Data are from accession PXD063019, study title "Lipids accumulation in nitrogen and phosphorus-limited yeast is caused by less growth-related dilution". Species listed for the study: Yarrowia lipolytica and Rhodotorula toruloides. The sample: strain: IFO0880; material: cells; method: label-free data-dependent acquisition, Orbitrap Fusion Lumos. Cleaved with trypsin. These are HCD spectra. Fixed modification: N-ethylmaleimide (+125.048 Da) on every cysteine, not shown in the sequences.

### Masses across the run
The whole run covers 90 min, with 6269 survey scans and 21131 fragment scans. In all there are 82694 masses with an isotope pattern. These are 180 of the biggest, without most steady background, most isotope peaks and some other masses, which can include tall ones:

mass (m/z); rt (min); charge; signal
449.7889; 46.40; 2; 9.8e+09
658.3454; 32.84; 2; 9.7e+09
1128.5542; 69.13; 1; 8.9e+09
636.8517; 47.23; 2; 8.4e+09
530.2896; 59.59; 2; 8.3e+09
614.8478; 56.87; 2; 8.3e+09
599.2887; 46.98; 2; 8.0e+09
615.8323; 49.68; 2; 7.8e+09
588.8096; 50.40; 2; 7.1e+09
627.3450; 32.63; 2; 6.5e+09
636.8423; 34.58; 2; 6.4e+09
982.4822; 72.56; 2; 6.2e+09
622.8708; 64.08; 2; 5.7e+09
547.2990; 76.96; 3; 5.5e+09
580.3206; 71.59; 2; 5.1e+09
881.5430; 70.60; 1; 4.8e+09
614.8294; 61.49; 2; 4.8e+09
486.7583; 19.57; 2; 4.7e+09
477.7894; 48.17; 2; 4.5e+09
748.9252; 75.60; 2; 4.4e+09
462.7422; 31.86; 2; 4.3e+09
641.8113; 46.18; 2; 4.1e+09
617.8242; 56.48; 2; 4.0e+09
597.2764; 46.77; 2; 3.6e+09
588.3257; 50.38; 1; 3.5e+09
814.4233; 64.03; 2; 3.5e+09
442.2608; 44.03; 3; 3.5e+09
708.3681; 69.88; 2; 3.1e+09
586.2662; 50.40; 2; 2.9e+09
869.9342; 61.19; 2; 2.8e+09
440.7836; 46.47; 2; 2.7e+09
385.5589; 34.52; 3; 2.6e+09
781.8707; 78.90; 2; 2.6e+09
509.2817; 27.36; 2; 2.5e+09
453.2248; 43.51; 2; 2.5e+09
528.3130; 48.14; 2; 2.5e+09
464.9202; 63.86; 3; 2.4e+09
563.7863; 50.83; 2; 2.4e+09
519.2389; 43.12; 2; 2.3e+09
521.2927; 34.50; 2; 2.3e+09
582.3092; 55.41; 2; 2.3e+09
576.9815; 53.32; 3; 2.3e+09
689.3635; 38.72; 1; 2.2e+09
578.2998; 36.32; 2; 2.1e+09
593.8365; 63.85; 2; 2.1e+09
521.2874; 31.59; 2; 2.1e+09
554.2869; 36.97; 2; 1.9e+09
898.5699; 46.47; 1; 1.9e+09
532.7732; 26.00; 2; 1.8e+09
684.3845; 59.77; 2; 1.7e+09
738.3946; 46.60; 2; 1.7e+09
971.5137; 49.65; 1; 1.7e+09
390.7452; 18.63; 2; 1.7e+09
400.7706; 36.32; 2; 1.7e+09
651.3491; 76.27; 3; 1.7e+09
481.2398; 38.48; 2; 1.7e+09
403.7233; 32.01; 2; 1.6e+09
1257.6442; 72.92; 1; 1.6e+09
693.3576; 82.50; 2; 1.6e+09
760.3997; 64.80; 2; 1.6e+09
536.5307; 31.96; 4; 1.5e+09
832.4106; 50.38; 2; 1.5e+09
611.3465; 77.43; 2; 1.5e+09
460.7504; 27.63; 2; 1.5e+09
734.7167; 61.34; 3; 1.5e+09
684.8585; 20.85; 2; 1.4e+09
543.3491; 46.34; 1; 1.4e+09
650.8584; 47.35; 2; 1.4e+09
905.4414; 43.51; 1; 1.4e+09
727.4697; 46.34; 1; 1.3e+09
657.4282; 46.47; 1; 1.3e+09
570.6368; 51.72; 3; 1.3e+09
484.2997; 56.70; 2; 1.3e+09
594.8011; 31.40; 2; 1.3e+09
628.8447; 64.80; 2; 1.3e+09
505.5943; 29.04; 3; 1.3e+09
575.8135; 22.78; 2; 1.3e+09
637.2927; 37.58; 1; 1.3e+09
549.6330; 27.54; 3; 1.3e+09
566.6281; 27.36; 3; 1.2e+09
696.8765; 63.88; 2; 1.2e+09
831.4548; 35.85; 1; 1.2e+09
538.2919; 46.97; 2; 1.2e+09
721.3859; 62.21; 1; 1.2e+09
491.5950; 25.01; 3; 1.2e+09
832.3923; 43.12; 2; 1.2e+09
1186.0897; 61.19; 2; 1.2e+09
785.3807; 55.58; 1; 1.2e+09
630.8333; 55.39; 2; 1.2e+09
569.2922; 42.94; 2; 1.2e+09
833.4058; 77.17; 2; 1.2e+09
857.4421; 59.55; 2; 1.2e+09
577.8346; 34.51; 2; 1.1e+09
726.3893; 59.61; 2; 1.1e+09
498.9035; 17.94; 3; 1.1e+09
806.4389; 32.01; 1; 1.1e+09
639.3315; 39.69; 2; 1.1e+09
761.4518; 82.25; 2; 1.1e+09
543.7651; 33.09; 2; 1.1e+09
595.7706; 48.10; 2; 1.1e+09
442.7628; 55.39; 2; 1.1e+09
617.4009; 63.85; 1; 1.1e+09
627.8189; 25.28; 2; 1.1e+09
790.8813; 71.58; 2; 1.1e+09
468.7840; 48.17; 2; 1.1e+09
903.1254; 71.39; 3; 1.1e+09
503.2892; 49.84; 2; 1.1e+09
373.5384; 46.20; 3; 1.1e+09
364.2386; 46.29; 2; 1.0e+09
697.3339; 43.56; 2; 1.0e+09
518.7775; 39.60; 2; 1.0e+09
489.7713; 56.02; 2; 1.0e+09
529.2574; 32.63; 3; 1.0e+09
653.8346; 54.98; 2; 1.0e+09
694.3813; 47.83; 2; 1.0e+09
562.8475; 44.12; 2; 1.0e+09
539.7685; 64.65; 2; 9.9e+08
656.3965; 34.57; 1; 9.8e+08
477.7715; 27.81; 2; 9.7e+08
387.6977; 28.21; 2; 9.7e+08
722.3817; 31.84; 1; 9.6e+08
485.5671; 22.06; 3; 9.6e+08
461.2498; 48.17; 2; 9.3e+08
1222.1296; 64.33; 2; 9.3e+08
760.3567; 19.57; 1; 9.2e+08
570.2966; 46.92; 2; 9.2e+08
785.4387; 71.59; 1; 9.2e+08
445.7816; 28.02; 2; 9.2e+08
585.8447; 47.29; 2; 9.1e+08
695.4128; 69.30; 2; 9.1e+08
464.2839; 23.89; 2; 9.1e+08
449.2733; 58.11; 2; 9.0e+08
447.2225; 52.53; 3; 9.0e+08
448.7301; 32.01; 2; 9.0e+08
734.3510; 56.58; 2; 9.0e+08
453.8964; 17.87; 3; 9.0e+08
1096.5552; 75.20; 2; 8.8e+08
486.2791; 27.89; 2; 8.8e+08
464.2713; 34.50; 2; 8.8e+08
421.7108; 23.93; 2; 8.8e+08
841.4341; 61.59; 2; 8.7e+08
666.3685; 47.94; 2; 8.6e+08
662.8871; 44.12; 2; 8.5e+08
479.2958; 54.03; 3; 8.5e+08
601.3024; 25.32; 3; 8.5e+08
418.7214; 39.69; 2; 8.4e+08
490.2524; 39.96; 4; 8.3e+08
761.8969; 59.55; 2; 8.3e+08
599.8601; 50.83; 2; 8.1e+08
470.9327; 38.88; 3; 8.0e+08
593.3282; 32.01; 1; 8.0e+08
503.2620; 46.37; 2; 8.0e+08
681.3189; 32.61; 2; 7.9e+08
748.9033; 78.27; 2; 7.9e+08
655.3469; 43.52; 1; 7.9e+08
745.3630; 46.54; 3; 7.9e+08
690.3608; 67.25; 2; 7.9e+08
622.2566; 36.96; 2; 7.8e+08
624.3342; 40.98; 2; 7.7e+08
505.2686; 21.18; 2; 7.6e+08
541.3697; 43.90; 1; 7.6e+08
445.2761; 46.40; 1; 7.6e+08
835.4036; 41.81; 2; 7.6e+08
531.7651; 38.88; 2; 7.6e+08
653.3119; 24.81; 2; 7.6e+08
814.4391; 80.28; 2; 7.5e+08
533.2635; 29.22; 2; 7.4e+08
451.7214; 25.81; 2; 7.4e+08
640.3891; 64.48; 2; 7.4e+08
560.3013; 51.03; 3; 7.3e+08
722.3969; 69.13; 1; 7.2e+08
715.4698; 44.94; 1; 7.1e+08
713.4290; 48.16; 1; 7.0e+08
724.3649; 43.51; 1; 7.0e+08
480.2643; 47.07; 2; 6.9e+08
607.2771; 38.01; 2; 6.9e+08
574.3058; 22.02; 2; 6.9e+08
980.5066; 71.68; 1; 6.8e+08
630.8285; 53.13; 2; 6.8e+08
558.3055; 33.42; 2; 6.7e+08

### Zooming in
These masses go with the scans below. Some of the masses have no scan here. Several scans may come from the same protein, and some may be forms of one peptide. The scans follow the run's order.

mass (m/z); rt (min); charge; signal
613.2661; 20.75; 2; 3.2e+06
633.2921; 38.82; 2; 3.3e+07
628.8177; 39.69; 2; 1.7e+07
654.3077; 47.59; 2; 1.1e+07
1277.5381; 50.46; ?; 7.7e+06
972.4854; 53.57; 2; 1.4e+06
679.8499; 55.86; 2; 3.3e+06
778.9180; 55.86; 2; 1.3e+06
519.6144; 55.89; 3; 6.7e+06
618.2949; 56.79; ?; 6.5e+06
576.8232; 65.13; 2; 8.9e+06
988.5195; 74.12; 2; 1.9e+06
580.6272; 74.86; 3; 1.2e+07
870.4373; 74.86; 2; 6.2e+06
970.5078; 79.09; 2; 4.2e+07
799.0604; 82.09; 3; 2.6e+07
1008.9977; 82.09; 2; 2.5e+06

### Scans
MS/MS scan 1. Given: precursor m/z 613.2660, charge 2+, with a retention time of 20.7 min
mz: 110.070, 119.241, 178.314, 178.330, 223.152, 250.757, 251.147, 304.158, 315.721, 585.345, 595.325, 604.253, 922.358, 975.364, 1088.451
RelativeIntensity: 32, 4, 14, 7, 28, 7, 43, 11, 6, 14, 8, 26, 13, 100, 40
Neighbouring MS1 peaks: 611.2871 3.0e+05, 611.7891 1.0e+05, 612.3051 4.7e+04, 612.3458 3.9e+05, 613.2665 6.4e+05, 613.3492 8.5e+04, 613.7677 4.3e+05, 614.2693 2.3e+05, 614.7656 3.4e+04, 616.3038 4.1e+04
Proposed sequence: HLGQECEER (90%)
Protein: BY PROTMAP: gi|472584306|gb|EMS21900.1| diamine N-acetyltransferase [Rhodosporidium toruloides NP11] gi|647395360|emb|CDR36702.1| RHTO0S02e05798g1_1 [Rhodosporidium toruloides] (FGENESH: predicted gene_8.308, A0A0K3CIX0)
Assignments:
b2 251.147
y8 1088.451
imm(H) 110.070
a2 223.152
prec-H2O++ 604.253
b7 922.358
y2 304.158

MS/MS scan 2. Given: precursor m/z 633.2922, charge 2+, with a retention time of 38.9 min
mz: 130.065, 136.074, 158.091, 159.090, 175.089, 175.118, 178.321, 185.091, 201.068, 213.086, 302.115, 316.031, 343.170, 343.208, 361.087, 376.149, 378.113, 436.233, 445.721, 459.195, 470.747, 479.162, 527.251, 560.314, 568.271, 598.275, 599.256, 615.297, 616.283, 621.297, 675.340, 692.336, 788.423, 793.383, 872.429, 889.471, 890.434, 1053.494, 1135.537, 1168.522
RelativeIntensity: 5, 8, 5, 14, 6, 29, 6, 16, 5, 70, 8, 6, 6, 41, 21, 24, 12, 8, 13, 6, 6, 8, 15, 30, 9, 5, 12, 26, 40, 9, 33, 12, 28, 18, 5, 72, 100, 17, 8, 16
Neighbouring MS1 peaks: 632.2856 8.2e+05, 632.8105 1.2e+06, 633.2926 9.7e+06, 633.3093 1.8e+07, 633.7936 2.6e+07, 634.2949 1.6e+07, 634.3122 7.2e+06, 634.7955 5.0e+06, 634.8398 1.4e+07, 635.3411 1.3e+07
Proposed sequence: PDYPTAYDPAR (99%)
Protein: L-arabinitol 4-dehydrogenase (FGENESH: predicted gene_3.207, A0A0K3CBI3)
Assignments:
y8 890.434
b2 213.086
y3 343.208
y1 175.118
b3 376.149
y7 793.383
y9 1053.494
y10 1168.522
a2 185.091
y9++ 527.251
y8++ 445.721
y6 692.336
y5 621.297
imm(Y) 136.074
y1-NH3 158.091
y8-H2O 872.429

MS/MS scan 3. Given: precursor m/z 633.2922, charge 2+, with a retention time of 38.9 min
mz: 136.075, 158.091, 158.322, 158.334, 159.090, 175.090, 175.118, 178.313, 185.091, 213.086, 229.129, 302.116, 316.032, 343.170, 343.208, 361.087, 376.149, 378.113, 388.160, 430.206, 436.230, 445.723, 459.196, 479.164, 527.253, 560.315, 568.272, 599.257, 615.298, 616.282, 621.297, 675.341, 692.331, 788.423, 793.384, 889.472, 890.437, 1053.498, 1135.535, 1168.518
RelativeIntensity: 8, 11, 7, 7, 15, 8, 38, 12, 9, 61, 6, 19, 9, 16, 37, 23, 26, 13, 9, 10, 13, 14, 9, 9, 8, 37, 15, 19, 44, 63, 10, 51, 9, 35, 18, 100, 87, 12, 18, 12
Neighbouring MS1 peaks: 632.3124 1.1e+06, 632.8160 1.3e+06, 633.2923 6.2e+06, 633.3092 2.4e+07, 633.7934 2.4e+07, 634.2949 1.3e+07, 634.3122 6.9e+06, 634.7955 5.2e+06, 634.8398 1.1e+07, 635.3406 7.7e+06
The same precursor as scan 2 and at about the same time. The peaks in common include that scan's y5, y6, y7, y8, y8++, y9, y9++ and y10.
Proposed sequence: PDYPTAYDPAR (99%)
Protein: L-arabinitol 4-dehydrogenase (FGENESH: predicted gene_3.207, A0A0K3CBI3)
Assignments:
y8 890.437
b2 213.086
y1 175.118
y3 343.208
b3 376.149
y7 793.384
y8++ 445.723
y9 1053.498
y10 1168.518
y1-NH3 158.091
y5 621.297
a2 185.091
y6 692.331
y9++ 527.253
imm(Y) 136.075
y2-NH3 229.129

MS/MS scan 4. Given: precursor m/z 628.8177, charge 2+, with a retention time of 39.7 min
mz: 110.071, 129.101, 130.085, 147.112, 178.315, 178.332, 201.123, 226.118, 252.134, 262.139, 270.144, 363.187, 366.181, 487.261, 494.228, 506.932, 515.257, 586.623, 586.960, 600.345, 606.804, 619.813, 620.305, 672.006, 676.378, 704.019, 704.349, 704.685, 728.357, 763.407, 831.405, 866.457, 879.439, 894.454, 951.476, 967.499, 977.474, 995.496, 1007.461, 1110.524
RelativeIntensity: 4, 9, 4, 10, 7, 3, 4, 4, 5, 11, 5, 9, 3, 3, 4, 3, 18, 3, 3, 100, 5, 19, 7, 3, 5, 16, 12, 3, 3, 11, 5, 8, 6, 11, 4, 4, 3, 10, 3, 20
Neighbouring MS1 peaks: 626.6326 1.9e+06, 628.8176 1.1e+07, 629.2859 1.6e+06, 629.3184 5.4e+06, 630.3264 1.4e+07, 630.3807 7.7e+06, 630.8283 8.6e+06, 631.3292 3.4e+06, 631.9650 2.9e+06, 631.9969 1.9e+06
Proposed sequence: RTLASFSMTDK (99%)
Protein: D-arabinitol 2-dehydrogenase (AAT19DRAFT_9990, A0A2T0A1L0)
Assignments:
b10 1110.524
prec-H2O++ 619.813
b8 894.454
b7 763.407
y2 262.139
b9 995.496
y1 147.112
y3 363.187
y1-H2O 129.101
a8 866.457
prec-NH3++ 620.305
b6 676.378
a9 967.499
y1-NH3 130.085
y4 494.228

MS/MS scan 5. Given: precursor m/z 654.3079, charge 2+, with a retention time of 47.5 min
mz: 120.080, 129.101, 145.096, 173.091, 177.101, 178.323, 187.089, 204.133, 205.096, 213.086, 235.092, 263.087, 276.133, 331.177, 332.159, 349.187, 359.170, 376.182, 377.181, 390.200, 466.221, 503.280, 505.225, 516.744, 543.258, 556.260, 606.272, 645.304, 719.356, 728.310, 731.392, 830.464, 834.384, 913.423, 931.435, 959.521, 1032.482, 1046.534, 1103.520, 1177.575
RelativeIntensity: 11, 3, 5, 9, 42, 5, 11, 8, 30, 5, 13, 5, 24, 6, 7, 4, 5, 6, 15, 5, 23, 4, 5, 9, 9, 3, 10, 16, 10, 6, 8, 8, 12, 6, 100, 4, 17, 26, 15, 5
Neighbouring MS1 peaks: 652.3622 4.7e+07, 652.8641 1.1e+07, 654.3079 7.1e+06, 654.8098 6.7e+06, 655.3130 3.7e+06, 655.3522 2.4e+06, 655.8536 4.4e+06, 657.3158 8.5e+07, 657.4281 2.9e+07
Proposed sequence: GFATPDLTEGDGK (99%)
Protein: DIL domain-domain containing protein (AAT19DRAFT_13806, A0A2T0A9U9)
Assignments:
y9 931.435
a2 177.101
b2 205.096
b3 276.133
y9++ 466.221
y10 1032.482
prec-H2O++ 645.304
y11 1103.520
b4 377.181
y8 834.384
b2-H2O 187.089
imm(F) 120.080
y7 719.356
y6 606.272
y11-H2O++ 543.258
y10++ 516.744
int. AT 173.091
y2 204.133
y4 376.182
y9-H2O 913.423
int. AT-CO 145.096
y5 505.225
b4-H2O 359.170
int. PD 213.086
a4 349.187
y1-H2O 129.101
int. PDLTE 556.260
Probable second peptide in the scan: MMSEVEVINEK (2+), giving b2 263.087, y3 390.200, y4 503.280, y6 731.392, y7 830.464, y9 1046.534, y10 1177.575

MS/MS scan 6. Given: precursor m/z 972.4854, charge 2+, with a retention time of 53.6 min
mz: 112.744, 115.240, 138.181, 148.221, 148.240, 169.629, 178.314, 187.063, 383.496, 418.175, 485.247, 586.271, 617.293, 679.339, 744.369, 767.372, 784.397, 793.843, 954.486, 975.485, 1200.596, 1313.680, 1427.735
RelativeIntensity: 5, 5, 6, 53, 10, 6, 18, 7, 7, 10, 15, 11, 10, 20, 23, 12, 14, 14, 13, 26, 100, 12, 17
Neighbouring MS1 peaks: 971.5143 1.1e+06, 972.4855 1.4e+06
Proposed sequence: MSGAAVNIPQPQAPYNASK (90%)
Protein: D-arabinitol 2-dehydrogenase (AAT19DRAFT_9990, A0A2T0A1L0)
Assignments:
y11 1200.596
y9 975.485
b8 744.369
y6 679.339
y13 1427.735
y12 1313.680
b5 418.175

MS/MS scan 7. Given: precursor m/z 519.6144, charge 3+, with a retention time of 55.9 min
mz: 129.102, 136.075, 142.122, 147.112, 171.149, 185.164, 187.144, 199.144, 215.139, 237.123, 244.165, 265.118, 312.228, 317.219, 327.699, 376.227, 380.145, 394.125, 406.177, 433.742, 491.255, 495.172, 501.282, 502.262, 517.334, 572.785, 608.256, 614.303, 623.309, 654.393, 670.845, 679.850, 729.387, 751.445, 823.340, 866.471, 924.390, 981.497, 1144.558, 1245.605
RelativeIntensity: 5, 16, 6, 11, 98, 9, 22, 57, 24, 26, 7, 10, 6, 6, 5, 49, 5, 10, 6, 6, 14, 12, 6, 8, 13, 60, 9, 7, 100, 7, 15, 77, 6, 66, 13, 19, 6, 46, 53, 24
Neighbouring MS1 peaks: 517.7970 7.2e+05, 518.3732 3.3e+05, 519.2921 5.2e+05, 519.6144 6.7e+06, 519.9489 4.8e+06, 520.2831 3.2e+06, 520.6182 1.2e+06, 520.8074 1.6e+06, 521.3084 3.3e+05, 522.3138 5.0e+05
Proposed sequence: VVITYDDPHSLGLK (99%)
Protein: FGENESH: predicted gene_5.185 protein (FGENESH: predicted gene_5.185, A0A0K3CAN1)
Assignments:
y11++ 623.309
a2 171.149
y12++ 679.850
y7 751.445
y10++ 572.785
b2 199.144
y10 1144.558
y7++ 376.227
y9 981.497
int. TY-CO 237.123
int. IT 215.139
y11 1245.605
int. IT-CO 187.144
y8 866.471
imm(Y) 136.075
y12-H2O++ 670.845
y9++ 491.255
y5 517.334
int. TYDD 495.172
y1 147.112
int. YDD 394.125
int. TY 265.118
y6 654.393
y11-H2O++ 614.303
y3 317.219
y13++ 729.387
b3 312.228
y8++ 433.742
y1-H2O 129.102
y6++ 327.699
int. TYD 380.145

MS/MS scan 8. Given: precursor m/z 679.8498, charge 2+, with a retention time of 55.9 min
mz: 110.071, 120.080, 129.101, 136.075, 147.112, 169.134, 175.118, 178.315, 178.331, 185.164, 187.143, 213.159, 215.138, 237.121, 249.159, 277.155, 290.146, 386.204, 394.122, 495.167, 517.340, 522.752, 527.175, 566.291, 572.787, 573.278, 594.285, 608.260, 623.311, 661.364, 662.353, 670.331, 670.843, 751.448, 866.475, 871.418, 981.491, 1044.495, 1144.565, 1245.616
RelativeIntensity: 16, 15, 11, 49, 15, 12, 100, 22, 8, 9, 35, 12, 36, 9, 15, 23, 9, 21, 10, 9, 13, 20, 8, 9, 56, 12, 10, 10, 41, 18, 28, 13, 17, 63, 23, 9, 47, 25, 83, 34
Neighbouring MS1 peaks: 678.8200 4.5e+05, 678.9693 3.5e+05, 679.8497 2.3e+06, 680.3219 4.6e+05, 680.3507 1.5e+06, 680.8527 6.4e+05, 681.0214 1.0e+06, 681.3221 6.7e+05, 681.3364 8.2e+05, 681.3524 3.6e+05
Compared with scan 7, this peptide measures about 198.14 Da lighter. The peaks in common include scan 7's y1, y5, y7, y8, y10, y10++, y11 and y11++.
Proposed sequence: ITYDDPHSLGLK (99%)
Protein: FGENESH: predicted gene_5.185 protein (FGENESH: predicted gene_5.185, A0A0K3CAN1)
Assignments:
y10 1144.565
y7 751.448
y10++ 572.787
imm(Y) 136.075
y11++ 623.311
b2 215.138
a2 187.143
y11 1245.616
y8 866.475
prec-H2O++ 670.843
imm(H) 110.071
y1 147.112
y5 517.340
y1-H2O 129.101
int. YDD 394.122
b5 608.260

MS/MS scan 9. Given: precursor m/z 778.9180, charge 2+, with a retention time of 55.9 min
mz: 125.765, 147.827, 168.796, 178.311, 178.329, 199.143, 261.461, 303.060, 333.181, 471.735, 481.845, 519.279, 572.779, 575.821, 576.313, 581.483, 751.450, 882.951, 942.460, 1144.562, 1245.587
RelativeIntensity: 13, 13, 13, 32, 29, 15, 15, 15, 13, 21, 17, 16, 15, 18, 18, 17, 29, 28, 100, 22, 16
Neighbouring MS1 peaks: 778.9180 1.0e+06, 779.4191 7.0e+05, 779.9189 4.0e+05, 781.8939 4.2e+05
Same neutral mass as scan 7, at another charge and at about the same time. Shared peaks include that scan's b2, y7, y10, y10++ and y11.
Proposed sequence: VVITYDDPHSLGLK (90%)
Protein: FGENESH: predicted gene_5.185 protein (FGENESH: predicted gene_5.185, A0A0K3CAN1)
Assignments:
y7 751.450
y10 1144.562
y11 1245.587
b2 199.143
y10++ 572.779

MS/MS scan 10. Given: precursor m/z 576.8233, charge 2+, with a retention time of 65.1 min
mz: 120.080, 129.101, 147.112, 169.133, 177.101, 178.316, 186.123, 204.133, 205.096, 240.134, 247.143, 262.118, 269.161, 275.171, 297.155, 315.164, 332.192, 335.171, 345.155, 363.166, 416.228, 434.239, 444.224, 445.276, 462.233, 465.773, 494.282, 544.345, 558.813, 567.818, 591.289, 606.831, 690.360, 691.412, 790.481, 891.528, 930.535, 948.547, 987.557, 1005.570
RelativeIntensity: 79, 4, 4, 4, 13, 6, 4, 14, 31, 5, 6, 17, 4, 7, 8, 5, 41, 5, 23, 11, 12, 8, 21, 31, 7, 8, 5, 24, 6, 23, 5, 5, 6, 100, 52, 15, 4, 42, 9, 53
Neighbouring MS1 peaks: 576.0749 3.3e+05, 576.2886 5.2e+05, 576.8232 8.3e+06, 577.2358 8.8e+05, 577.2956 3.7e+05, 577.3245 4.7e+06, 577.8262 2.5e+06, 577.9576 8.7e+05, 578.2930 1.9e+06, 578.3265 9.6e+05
Proposed sequence: FGGTVFVIGAGK (99%)
Protein: L-arabinitol 4-dehydrogenase (FGENESH: predicted gene_3.207, A0A0K3CBI3)
Assignments:
y7 691.412
imm(F) 120.080
y11 1005.570
y8 790.481
y10 948.547
y4 332.192
y5 445.276
b2 205.096
y6 544.345
prec-H2O++ 567.818
b4-H2O 345.155
b5-H2O 444.224
b3 262.118
y9 891.528
y2 204.133
a2 177.101
b4 363.166
y11-H2O 987.557
y10-H2O++ 465.773
a5 434.239
b5 462.233
y3 275.171
int. VF 247.143
b7-H2O 690.360
y11-H2O++ 494.282
a4 335.171
y4-NH3 315.164
b6-H2O 591.289
y1-H2O 129.101
y10-H2O 930.535
y2-H2O 186.123
y1 147.112

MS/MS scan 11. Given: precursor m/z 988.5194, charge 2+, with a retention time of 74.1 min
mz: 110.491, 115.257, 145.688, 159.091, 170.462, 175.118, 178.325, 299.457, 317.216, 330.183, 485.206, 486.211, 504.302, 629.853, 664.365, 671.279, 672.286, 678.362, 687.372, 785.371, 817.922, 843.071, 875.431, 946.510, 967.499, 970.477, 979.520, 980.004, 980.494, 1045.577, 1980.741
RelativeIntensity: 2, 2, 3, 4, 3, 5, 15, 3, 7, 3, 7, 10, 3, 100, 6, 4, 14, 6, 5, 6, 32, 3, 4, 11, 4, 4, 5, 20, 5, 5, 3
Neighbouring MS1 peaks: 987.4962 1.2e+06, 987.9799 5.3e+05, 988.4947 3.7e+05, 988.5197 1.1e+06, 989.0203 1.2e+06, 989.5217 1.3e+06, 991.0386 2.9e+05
Proposed sequence: no reliable match

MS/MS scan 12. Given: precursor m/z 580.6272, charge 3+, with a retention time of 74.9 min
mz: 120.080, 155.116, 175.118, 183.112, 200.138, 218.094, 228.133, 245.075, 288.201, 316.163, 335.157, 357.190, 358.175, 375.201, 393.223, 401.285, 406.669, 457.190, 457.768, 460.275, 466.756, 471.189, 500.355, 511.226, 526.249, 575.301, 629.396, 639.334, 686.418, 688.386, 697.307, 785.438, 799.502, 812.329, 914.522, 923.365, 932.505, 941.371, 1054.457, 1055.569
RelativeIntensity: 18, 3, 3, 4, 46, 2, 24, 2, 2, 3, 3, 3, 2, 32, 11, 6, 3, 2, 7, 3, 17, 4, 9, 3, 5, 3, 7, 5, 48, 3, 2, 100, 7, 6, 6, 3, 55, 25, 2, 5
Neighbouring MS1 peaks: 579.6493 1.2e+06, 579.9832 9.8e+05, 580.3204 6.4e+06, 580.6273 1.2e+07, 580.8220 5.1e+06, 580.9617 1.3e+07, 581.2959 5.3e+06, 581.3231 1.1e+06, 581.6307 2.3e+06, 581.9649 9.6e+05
Proposed sequence: SAHNTWDEIGEVLIR (99%)
Protein: BY PROTMAP: gi|647397055|emb|CDR39823.1| RHTO0S04e10198g1_1 [Rhodosporidium toruloides] (FGENESH: predicted gene_1.416, A0A0K3C7T5)
Assignments:
y6 686.418
b8 941.371
y4 500.355
y7 799.502
y5 629.396
y3 401.285
b7 812.329
b8++ 471.189
b5 511.226
b7++ 406.669
y1 175.118
b8-H2O 923.365
y2 288.201
b6 697.307
b9 1054.457
Probable second peptide in the scan: NLFPIDEAIK (2+), giving b2 228.133, b3 375.201, y4 460.275, y5 575.301, y6 688.386, y7 785.438, y8 932.505

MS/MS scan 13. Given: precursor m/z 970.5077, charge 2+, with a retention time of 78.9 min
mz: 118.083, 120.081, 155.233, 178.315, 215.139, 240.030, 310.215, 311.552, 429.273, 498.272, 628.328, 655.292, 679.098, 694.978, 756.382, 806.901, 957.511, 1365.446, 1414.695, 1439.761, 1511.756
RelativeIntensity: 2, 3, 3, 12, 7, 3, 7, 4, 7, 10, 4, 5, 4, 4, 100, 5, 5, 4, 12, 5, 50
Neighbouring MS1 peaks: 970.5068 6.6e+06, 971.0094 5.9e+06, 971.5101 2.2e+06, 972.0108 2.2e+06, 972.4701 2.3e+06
Proposed sequence: LTLTPPSSWLTSSAPPER (90%)
Protein: Alpha-mannosidase (FGENESH: predicted gene_17.6, A0A0K3CRH4)
Assignments:
y14++ 756.382
y14 1511.756
y13 1414.695
y4 498.272
b2 215.139
b4 429.273
b3-H2O 310.215
y9 957.511
y15++ 806.901

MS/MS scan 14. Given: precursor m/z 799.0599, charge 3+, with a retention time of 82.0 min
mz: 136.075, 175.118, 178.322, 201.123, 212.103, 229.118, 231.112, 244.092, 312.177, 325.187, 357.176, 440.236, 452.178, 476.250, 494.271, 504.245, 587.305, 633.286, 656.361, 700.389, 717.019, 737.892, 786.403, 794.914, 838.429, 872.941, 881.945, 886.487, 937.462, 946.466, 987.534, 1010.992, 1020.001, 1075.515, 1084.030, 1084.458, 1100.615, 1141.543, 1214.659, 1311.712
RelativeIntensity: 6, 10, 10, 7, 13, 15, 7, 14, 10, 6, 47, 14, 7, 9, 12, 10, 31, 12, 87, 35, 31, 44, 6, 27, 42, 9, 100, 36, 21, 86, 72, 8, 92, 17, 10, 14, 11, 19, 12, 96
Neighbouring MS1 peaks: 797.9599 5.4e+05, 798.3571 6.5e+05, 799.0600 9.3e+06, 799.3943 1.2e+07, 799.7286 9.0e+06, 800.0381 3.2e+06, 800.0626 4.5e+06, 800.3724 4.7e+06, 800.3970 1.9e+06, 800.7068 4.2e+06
Proposed sequence: LDQFESSNYPNITSVLFQHR (99%)
Protein: Alpha-mannosidase (FGENESH: predicted gene_17.6, A0A0K3CRH4)
Assignments:
y15++ 881.945
y11 1311.712
y17++ 1020.001
y11++ 656.361
y16++ 946.466
y8 987.534
b3 357.176
y12++ 737.892
y14++ 838.429
y7 886.487
y5 700.389
y4 587.305
y13++ 794.914
y16-H2O++ 937.462
y19++ 1141.543
y18-NH3++ 1075.515
b2 229.118
b9 1084.458
y3 440.236
int. DQ 244.092
int. PN 212.103
y10 1214.659
y8++ 494.271
b5 633.286
y9 1100.615
y2 312.177
y18++ 1084.030
b4 504.245
y1 175.118
y15-H2O++ 872.941
a4 476.250
y17-H2O++ 1010.992
int. SSNY 452.178
a2 201.123
int. PNI 325.187
y13-NH3++ 786.403
imm(Y) 136.075

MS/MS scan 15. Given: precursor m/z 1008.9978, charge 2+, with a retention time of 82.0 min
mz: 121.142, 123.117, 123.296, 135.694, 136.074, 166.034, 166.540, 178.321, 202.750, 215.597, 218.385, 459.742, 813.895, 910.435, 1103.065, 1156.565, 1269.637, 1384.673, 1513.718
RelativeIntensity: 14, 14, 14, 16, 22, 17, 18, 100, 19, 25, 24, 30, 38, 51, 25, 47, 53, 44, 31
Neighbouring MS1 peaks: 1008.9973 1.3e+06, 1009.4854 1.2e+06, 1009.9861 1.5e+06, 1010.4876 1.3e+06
Proposed sequence: GGLYLEDLFVEEEYRGK (90%)
Protein: BY PROTMAP: gi|472584306|gb|EMS21900.1| diamine N-acetyltransferase [Rhodosporidium toruloides NP11] gi|647395360|emb|CDR36702.1| RHTO0S02e05798g1_1 [Rhodosporidium toruloides] (FGENESH: predicted gene_8.308, A0A0K3CIX0)
Assignments:
y10 1269.637
y7 910.435
y9 1156.565
y11 1384.673
y13++ 813.895
y12 1513.718
imm(Y) 136.074

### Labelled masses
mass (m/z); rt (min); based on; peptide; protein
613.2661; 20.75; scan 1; HLGQECEER; BY PROTMAP: gi|472584306|gb|EMS21900.1| diamine N-acetyltransferase [Rhodosporidium toruloides NP11] gi|647395360|emb|CDR36702.1| RHTO0S02e05798g1_1 [Rhodosporidium toruloides] (A0A0K3CIX0)
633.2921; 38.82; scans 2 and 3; PDYPTAYDPAR; L-arabinitol 4-dehydrogenase (A0A0K3CBI3)
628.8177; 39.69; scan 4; RTLASFSMTDK; D-arabinitol 2-dehydrogenase (A0A2T0A1L0)
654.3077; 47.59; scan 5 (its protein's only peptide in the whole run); GFATPDLTEGDGK; DIL domain-domain containing protein (A0A2T0A9U9) (rests on one peptide)
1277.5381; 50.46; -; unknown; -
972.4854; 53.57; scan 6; MSGAAVNIPQPQAPYNASK; D-arabinitol 2-dehydrogenase (A0A2T0A1L0)
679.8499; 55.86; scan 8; ITYDDPHSLGLK; FGENESH: predicted gene_5.185 protein (A0A0K3CAN1)
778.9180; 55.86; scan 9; VVITYDDPHSLGLK; FGENESH: predicted gene_5.185 protein (A0A0K3CAN1)
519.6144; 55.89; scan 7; VVITYDDPHSLGLK; FGENESH: predicted gene_5.185 protein (A0A0K3CAN1)
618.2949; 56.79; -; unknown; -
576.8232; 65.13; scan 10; FGGTVFVIGAGK; L-arabinitol 4-dehydrogenase (A0A0K3CBI3)
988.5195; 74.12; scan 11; unknown; -
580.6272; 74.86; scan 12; SAHNTWDEIGEVLIR; BY PROTMAP: gi|647397055|emb|CDR39823.1| RHTO0S04e10198g1_1 [Rhodosporidium toruloides] (A0A0K3C7T5)
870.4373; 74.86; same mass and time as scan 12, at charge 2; SAHNTWDEIGEVLIR; BY PROTMAP: gi|647397055|emb|CDR39823.1| RHTO0S04e10198g1_1 [Rhodosporidium toruloides] (A0A0K3C7T5)
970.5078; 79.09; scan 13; LTLTPPSSWLTSSAPPER; Alpha-mannosidase (A0A0K3CRH4)
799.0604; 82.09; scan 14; LDQFESSNYPNITSVLFQHR; Alpha-mannosidase (A0A0K3CRH4)
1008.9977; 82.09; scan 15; GGLYLEDLFVEEEYRGK; BY PROTMAP: gi|472584306|gb|EMS21900.1| diamine N-acetyltransferase [Rhodosporidium toruloides NP11] gi|647395360|emb|CDR36702.1| RHTO0S02e05798g1_1 [Rhodosporidium toruloides] (A0A0K3CIX0)

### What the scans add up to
- Scans 1 and 15: 2 peptides of BY PROTMAP: gi|472584306|gb|EMS21900.1| diamine N-acetyltransferase [Rhodosporidium toruloides NP11] gi|647395360|emb|CDR36702.1| RHTO0S02e05798g1_1 [Rhodosporidium toruloides] (FGENESH: predicted gene_8.308, A0A0K3CIX0). These scans cover residues 98-114 and 123-131 of its 177 residues.
- Scans 2, 3 and 10: 2 peptides of L-arabinitol 4-dehydrogenase (FGENESH: predicted gene_3.207, A0A0K3CBI3). These scans cover residues 2-12 and 297-308 of its 386 residues.
- Scans 4 and 6: 2 peptides of D-arabinitol 2-dehydrogenase (AAT19DRAFT_9990, A0A2T0A1L0). These scans cover residues 134-144 and 292-310 of its 402 residues.
- Scans 7, 8 and 9: 2 peptides of FGENESH: predicted gene_5.185 protein (FGENESH: predicted gene_5.185, A0A0K3CAN1). These scans cover residues 751-764 of its 806 residues.
- Scans 13 and 14: 2 peptides of Alpha-mannosidase (FGENESH: predicted gene_17.6, A0A0K3CRH4). These scans cover residues 33-52 and 102-119 of its 1145 residues.